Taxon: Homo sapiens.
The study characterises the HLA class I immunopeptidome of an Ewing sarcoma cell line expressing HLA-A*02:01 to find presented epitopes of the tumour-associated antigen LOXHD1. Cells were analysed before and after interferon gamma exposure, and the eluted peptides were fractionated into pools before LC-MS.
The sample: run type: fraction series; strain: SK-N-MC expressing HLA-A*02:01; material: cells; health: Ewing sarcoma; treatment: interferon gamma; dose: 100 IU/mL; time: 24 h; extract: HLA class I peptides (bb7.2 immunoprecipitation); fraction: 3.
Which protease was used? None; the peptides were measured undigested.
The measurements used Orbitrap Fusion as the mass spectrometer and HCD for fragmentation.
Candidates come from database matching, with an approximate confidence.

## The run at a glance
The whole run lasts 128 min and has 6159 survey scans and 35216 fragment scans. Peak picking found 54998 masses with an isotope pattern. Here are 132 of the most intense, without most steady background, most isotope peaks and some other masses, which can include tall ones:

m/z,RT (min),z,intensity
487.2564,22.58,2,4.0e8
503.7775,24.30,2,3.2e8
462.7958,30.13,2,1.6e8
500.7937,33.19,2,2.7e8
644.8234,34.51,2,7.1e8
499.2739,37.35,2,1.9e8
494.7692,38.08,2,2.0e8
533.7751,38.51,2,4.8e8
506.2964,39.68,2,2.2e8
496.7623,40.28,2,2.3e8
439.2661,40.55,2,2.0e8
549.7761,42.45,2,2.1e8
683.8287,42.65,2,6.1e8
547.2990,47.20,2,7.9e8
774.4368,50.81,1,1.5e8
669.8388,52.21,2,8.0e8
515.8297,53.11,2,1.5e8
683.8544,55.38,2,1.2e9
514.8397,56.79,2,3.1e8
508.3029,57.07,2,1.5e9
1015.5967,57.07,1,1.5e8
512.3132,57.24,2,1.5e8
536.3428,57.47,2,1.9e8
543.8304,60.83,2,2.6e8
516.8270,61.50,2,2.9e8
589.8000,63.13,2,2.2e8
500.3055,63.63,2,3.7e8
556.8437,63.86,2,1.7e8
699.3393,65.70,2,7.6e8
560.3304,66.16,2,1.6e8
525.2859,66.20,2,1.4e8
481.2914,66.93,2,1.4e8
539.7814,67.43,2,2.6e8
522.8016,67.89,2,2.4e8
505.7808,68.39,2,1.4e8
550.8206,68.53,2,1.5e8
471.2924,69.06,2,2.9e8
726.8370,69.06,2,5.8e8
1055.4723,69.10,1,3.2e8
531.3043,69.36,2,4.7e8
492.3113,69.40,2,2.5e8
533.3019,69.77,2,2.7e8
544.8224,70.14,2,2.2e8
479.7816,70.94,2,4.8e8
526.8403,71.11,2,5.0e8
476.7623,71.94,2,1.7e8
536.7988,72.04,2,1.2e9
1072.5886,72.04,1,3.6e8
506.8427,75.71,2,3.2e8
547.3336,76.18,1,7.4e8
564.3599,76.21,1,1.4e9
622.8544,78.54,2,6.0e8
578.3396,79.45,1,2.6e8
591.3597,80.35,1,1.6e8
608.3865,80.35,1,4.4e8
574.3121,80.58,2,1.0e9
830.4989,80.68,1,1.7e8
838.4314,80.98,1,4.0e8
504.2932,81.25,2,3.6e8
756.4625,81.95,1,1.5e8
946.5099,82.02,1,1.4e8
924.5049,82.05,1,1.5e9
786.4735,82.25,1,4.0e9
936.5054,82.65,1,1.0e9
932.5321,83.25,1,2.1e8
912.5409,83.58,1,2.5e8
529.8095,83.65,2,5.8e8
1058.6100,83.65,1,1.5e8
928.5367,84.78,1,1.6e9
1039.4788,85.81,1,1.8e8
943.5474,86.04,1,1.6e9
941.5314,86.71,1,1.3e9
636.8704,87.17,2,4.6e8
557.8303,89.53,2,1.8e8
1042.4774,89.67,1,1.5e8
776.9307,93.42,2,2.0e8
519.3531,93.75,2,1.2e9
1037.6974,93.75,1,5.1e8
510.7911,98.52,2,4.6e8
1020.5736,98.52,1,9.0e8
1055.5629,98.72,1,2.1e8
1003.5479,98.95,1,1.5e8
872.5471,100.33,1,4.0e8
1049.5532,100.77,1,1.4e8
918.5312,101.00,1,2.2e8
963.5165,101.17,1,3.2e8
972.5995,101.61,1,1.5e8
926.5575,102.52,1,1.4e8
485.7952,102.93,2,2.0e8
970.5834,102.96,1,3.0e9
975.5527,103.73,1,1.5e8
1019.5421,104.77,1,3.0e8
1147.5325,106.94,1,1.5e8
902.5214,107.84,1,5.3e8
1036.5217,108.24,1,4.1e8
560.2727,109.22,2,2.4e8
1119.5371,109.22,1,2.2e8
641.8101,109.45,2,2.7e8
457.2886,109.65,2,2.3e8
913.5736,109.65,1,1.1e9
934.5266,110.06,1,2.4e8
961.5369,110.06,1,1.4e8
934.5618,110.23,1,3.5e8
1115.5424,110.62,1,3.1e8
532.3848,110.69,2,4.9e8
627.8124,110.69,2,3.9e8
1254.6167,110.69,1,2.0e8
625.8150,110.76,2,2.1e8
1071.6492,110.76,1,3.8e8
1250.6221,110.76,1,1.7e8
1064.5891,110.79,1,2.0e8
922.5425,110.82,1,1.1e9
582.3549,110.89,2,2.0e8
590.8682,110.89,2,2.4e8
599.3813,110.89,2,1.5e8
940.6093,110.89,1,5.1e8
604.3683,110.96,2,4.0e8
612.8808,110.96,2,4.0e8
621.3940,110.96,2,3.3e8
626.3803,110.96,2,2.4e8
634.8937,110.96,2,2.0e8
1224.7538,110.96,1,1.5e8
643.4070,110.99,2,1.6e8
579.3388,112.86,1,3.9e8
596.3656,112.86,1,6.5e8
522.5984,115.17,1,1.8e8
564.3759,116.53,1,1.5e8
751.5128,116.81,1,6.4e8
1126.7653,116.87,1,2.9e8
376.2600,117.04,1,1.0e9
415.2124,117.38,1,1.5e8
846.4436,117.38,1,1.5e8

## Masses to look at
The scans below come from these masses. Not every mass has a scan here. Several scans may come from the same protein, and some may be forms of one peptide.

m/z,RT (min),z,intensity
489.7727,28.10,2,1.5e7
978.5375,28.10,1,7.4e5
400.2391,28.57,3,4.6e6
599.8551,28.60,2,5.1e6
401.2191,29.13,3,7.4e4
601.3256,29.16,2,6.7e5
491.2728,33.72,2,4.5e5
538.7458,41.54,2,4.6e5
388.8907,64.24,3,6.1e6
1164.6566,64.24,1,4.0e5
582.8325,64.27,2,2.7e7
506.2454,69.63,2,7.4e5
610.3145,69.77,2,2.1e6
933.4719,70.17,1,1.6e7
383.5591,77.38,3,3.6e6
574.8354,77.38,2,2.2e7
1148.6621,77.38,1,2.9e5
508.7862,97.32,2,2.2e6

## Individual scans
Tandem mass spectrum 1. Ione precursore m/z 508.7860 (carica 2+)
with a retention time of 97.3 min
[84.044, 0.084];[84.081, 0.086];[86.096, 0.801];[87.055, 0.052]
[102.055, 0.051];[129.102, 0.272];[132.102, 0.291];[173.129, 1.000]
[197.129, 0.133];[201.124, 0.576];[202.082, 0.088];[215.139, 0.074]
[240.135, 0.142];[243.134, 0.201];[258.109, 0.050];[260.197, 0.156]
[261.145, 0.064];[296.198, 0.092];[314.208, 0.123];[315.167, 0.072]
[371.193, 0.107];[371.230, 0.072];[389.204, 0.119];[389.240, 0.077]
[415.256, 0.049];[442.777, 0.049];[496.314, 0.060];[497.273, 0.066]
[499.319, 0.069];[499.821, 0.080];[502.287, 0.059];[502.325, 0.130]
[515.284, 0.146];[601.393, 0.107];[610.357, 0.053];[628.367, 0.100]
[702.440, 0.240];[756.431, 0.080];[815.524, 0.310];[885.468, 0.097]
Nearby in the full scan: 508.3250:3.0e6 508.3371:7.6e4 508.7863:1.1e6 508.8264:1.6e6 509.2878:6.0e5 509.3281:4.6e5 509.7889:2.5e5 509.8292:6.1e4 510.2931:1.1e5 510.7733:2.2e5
Candidate peptides:
#1 KGVETLQEI, 0.45
#2 SLSNLIQEI, 0.35
#3 TGVTGVLQEL, 0.05
#4 something else, 0.15
Another sequence also explains some of the peaks.
Annotation, taking the likeliest candidate: 86.096 = immonium L/I, 132.102 = y1, 243.134 = y2-18, 515.284 = b5, 389.204 = y3, 371.193 = y3-18, 628.367 = b6, 885.468 = b8, 84.081 = immonium K-17, 84.044 = immonium E-18, 756.431 = b7, 497.273 = b5-18, 261.145 = y2, 502.287 = y4, 610.357 = b6-18, 102.055 = immonium E
Probably co-isolated: SLLTVIEKL (2+, m/z 508.32): 201.124 = b2, 260.197 = y2, 314.208 = b3, 389.240 = y3, 415.256 = b4, 502.325 = y4, 601.393 = y5, 702.440 = y6, 815.524 = y7

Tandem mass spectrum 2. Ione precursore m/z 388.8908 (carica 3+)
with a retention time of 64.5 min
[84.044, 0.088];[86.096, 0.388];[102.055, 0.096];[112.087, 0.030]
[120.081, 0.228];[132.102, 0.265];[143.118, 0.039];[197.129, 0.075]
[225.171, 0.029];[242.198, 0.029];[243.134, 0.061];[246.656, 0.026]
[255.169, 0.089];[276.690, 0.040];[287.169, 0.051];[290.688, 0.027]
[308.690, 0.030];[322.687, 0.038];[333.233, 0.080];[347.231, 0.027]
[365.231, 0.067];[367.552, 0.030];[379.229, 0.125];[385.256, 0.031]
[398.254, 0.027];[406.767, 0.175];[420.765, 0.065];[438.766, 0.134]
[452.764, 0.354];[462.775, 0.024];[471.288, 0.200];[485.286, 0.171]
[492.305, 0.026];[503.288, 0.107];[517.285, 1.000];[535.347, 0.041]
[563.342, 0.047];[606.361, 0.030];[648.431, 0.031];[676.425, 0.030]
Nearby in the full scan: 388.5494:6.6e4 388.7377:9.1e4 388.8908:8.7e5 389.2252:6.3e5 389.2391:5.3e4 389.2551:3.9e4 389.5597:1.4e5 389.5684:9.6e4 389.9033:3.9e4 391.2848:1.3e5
Candidate peptides:
#1 RLM(+15.99)RAIFEI, 0.99
Annotation: 517.285 = b8^2, 86.096 = immonium L/I, 452.764 = b7^2, 132.102 = y1, 120.081 = immonium F, 379.229 = b6^2, 503.288 = y4-18, 102.055 = immonium E, 84.044 = immonium E-18, 243.134 = y2-18, 287.169 = b4^2, 322.687 = b5^2, 112.087 = immonium R-17, 242.198 = a2

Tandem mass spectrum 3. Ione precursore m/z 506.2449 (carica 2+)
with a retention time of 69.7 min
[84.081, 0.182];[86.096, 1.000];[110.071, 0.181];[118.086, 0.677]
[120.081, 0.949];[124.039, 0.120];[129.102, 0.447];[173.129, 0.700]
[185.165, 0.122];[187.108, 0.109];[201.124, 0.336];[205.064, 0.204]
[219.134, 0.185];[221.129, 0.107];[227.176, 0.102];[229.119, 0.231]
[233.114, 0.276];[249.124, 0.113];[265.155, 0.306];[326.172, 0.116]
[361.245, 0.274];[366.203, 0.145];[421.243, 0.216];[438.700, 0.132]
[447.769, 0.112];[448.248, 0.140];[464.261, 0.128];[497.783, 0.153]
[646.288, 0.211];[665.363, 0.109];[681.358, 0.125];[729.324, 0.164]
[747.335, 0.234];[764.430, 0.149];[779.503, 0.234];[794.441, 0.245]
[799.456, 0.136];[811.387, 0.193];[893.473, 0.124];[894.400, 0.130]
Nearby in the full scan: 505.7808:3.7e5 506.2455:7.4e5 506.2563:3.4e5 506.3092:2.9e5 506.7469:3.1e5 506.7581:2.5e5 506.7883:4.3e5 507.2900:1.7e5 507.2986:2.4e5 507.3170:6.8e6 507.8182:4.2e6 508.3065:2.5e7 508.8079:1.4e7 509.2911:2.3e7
Candidate peptides:
#1 GM(+15.99)VQDVTFV, 0.99
Annotation: 120.081 = immonium F, 118.086 = y1, 265.155 = y2, 747.335 = b7, 646.288 = b6, 205.064 = b2, 729.324 = b7-18, 366.203 = y3, 894.400 = b8

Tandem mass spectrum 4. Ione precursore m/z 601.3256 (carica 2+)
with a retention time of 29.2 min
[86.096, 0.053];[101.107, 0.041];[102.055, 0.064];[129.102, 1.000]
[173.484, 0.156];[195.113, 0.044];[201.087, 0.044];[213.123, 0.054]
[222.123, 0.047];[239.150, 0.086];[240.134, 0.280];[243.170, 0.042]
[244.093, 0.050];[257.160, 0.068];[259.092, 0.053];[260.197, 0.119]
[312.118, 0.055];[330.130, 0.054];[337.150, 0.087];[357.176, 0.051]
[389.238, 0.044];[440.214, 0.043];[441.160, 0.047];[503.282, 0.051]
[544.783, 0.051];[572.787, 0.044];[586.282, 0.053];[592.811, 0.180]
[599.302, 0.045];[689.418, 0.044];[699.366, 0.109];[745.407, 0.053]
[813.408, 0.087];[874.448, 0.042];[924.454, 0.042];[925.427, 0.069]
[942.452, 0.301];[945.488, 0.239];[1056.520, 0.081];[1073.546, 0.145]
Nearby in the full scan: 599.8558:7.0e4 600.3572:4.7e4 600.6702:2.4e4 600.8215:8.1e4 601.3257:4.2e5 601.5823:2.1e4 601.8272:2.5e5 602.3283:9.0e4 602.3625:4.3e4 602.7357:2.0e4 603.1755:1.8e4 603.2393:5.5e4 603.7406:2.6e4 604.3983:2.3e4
Candidate peptides:
#1 KQAEELNEKL, 0.99
Annotation: 942.452 = b8, 240.134 = b2-17, 945.488 = y8, 592.811 = parent-17^2, 1073.546 = y9, 260.197 = y2, 699.366 = b6, 813.408 = b7, 239.150 = b2-18, 1056.520 = y9-17, 925.427 = b8-17, 257.160 = b2, 102.055 = immonium E, 312.118 = internal-AEE-18, 330.130 = internal-AEE, 586.282 = b5, 745.407 = y6, 86.096 = immonium L/I, 259.092 = internal-EE, 357.176 = internal-ELN, 503.282 = y4, 244.093 = internal-NE, 389.238 = y3, 201.087 = internal-AE, 440.214 = b4-17, 243.170 = y2-17, 874.448 = y7, 101.107 = a1

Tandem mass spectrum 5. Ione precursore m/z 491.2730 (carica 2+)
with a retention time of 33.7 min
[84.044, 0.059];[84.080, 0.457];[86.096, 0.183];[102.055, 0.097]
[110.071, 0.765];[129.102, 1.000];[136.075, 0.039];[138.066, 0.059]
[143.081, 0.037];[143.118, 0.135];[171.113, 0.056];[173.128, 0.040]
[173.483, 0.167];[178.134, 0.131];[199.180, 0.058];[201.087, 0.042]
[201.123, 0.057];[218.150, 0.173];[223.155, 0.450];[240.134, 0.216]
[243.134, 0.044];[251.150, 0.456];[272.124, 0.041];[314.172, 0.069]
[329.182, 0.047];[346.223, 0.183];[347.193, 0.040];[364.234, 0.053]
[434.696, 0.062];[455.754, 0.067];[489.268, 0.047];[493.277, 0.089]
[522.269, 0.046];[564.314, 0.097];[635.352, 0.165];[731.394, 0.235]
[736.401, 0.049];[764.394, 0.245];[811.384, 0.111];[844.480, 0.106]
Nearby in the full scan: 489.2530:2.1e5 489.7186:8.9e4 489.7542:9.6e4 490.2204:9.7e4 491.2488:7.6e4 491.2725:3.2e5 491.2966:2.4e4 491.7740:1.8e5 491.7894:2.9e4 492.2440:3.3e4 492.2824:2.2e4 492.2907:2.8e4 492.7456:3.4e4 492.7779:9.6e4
Candidate peptides:
#1 HLLEAAEKA, 0.99
Annotation: 110.071 = immonium H, 84.080 = immonium K-17, 251.150 = b2, 223.155 = a2, 764.394 = b7, 731.394 = y7, 86.096 = immonium L/I, 346.223 = b3-18, 218.150 = y2, 635.352 = b6, 844.480 = y8, 102.055 = immonium E, 564.314 = b5, 493.277 = b4, 314.172 = internal-LEA, 84.044 = immonium E-18, 201.123 = y2-17, 364.234 = b3, 736.401 = a7, 329.182 = y3-18, 489.268 = y5, 243.134 = internal-LE, 201.087 = internal-EA, 272.124 = internal-EAA, 347.193 = y3, 143.081 = internal-AA

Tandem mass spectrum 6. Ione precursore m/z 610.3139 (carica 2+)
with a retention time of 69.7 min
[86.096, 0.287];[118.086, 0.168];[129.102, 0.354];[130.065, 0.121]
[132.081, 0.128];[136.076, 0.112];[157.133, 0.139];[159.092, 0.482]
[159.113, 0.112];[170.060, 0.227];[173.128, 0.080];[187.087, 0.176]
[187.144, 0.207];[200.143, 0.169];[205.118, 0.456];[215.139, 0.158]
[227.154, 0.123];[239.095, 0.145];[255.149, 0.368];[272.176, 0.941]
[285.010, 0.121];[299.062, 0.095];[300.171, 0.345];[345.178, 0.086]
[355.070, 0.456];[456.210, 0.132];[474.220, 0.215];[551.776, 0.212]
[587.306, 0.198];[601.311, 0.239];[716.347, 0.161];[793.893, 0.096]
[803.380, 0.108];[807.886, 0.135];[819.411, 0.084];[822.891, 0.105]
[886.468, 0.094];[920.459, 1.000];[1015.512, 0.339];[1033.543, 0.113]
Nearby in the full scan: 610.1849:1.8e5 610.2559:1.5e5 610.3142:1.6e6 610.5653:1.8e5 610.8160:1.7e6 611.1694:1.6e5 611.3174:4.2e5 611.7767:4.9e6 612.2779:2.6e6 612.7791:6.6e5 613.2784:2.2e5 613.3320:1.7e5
Candidate peptides:
#1 WITDKELESV, 0.99
Annotation: 920.459 = y8, 272.176 = a2, 159.092 = immonium W, 205.118 = y2, 300.171 = b2, 1015.512 = b8, 86.096 = immonium L/I, 601.311 = parent-18^2, 474.220 = internal-TDKE, 551.776 = b9^2, 187.144 = internal-IT-28, 118.086 = y1, 215.139 = internal-IT, 1033.543 = y9, 886.468 = b7, 345.178 = internal-TDK, 819.411 = y7

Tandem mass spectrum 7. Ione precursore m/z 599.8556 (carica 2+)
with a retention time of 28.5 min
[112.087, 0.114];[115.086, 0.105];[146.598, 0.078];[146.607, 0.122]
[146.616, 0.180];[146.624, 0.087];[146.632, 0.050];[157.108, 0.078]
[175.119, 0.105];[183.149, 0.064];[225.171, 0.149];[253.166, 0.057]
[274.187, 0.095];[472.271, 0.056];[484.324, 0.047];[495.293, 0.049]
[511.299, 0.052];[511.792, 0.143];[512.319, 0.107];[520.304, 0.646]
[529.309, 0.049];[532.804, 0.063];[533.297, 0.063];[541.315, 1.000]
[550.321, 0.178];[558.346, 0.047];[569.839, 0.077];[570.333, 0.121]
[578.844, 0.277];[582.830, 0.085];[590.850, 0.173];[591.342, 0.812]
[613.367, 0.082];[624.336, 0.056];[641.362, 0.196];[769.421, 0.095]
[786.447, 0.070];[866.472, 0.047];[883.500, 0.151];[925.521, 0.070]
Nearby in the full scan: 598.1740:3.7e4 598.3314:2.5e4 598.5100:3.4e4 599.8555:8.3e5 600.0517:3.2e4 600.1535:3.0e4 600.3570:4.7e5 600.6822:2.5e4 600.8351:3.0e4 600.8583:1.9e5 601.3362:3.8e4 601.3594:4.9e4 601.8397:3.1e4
Candidate peptides:
#1 RLLEEQRRV, 0.99
Annotation: 541.315 = b8^2, 591.342 = parent-17^2, 641.362 = b5, 590.850 = parent-18^2, 112.087 = immonium R-17, 512.319 = b4, 274.187 = y2, 769.421 = b6, 613.367 = a5, 925.521 = b7, 532.804 = b8-17^2, 253.166 = b2-17, 624.336 = b5-17, 495.293 = b4-17, 558.346 = y4, 484.324 = a4

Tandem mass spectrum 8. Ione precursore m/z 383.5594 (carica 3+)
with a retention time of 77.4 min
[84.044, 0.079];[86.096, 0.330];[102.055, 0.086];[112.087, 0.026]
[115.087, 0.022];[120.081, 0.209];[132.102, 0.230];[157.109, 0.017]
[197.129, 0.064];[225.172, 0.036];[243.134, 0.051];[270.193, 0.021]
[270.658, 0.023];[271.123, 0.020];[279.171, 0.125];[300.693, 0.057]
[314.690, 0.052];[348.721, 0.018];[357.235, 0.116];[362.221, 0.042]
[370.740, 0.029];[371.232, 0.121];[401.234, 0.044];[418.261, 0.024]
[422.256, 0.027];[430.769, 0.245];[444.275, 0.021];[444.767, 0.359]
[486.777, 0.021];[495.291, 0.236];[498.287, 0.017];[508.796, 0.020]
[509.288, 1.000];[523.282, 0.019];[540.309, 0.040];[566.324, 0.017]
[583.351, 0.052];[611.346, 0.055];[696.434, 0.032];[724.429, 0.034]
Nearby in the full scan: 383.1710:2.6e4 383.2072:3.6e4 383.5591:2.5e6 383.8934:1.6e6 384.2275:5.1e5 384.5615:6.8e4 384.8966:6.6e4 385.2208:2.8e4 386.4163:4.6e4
Compared with scan 2, this peptide measures about 15.99 Da lighter. The peaks in common include that scan's y1. Moved by the same mass, divided by the ion's charge: scan 2's b4^2 to 279.171, b5^2 to 314.690, b6^2 to 371.232, b7^2 to 444.767, b8^2 to 509.288.
Candidate peptides:
#1 RLMRAIFEI, 0.99
Annotation: 509.288 = b8^2, 444.767 = b7^2, 86.096 = immonium L/I, 132.102 = y1, 120.081 = immonium F, 279.171 = b4^2, 371.232 = b6^2, 102.055 = immonium E, 84.044 = immonium E-18, 611.346 = b5-17, 314.690 = b5^2, 243.134 = y2-18, 401.234 = b3, 540.309 = b4-17, 724.429 = b6-17, 112.087 = immonium R-17, 270.658 = b4-17^2, 270.193 = b2

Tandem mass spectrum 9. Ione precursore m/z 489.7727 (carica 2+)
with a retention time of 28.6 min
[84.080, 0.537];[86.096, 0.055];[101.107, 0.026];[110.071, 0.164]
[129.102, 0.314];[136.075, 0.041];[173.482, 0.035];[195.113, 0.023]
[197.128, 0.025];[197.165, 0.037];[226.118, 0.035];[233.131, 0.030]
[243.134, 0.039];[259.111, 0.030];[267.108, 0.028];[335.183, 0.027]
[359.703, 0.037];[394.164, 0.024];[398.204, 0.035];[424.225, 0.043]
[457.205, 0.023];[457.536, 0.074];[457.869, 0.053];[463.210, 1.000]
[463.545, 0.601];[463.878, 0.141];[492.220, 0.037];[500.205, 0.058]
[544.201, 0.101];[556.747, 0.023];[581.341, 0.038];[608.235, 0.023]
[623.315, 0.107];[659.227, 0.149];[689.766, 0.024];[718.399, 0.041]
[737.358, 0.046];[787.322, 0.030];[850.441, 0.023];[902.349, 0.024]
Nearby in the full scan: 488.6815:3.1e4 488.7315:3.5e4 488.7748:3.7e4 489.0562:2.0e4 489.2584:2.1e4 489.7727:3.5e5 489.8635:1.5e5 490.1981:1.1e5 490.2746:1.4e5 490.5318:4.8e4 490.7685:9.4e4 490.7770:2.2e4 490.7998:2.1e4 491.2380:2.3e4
Candidate peptides:
#1 KLNPGAHEL, 0.99
Annotation: 84.080 = immonium K-17, 110.071 = immonium H, 623.315 = y6, 86.096 = immonium L/I, 737.358 = y7, 424.225 = b8^2, 718.399 = b7, 243.134 = y2-18, 581.341 = b6, 359.703 = b7^2, 226.118 = y4-18^2, 398.204 = y3, 101.107 = a1, 850.441 = y8

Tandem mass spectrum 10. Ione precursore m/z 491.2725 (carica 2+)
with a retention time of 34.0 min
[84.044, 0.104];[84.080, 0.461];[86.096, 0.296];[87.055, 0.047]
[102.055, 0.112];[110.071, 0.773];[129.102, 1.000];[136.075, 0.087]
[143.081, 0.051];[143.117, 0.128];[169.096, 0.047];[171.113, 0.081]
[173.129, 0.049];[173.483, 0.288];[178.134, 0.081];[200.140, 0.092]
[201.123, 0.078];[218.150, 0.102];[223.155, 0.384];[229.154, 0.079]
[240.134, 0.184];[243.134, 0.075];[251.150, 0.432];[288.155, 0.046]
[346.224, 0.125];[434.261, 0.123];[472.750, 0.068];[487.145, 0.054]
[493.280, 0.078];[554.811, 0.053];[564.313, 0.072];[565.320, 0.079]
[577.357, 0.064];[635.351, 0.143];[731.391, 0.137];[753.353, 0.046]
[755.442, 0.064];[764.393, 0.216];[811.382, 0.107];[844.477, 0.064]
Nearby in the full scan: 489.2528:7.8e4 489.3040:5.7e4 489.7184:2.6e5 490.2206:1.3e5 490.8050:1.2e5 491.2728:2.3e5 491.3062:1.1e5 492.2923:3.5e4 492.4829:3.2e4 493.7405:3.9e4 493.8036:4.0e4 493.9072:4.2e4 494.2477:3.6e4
The same precursor as scan 5 and at about the same time. The peaks in common include scan 5's b2, b4, b5, b6, b7, y2, y7 and y8.
Candidate peptides:
#1 HLLEAAEKA, 0.99
Annotation: 110.071 = immonium H, 84.080 = immonium K-17, 251.150 = b2, 223.155 = a2, 86.096 = immonium L/I, 764.393 = b7, 635.351 = b6, 731.391 = y7, 346.224 = b3-18, 102.055 = immonium E, 84.044 = immonium E-18, 218.150 = y2, 200.140 = y2-18, 493.280 = b4, 201.123 = y2-17, 243.134 = internal-LE, 564.313 = b5, 844.477 = y8, 143.081 = internal-AA

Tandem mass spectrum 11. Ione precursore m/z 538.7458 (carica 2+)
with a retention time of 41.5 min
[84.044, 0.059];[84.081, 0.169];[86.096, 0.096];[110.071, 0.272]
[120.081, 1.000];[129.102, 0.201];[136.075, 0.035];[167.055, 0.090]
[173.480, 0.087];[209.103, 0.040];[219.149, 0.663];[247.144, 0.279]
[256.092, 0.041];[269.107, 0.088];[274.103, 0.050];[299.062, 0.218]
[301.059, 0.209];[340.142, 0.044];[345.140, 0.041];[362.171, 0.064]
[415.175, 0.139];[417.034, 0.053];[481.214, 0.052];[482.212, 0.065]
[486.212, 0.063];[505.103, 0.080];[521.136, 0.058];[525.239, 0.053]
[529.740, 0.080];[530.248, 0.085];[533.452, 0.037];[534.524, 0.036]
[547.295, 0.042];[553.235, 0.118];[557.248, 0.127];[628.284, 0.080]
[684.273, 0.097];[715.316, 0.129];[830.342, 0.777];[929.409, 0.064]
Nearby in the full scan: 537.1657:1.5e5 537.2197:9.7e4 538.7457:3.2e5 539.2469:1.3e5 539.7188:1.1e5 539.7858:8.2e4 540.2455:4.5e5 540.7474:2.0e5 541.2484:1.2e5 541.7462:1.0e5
Candidate peptides:
#1 FVDSAAAHMGA, 0.99
Annotation: 120.081 = immonium F, 830.342 = y9, 219.149 = a2, 247.144 = b2, 110.071 = immonium H, 415.175 = y4, 715.316 = y8, 557.248 = y6, 269.107 = internal-HM, 628.284 = y7, 529.740 = parent-18^2, 929.409 = y10, 362.171 = b3, 486.212 = y5, 274.103 = internal-DSA, 340.142 = internal-AHM, 256.092 = internal-DSA-18, 345.140 = internal-DSAA, 209.103 = internal-AH

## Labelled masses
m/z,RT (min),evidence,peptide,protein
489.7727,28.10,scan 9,KLNPGAHEL,ZIC2
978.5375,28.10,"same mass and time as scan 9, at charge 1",KLNPGAHEL,ZIC2
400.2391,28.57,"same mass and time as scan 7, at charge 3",RLLEEQRRV,CUL1
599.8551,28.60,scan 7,RLLEEQRRV,CUL1
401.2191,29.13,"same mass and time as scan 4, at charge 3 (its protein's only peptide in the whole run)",KQAEELNEKL,RECQL (rests on one peptide)
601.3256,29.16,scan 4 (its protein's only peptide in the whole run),KQAEELNEKL,RECQL (rests on one peptide)
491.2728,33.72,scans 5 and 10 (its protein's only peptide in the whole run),HLLEAAEKA,SAMD9L (rests on one peptide)
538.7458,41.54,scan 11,FVDSAAAHMGA,ZIC2
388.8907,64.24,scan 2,RLM(+15.99)RAIFEI,SNRNP200
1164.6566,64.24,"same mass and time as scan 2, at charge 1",RLM(+15.99)RAIFEI,SNRNP200
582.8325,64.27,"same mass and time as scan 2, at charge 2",RLM(+15.99)RAIFEI,SNRNP200
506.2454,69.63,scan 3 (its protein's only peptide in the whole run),GM(+15.99)VQDVTFV,COCH (rests on one peptide)
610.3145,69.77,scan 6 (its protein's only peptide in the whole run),WITDKELESV,MTMR3 (rests on one peptide)
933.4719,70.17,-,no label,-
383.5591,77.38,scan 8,RLMRAIFEI,SNRNP200
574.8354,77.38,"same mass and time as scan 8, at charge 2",RLMRAIFEI,SNRNP200
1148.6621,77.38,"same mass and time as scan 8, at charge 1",RLMRAIFEI,SNRNP200
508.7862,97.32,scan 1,KGVETLQEI (only a guess),-

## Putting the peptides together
- Scans 9 and 11: 2 peptides of Zinc finger protein ZIC 2 (ZIC2, O95409). These scans cover residues 49-59 and 61-69 of its 532 residues.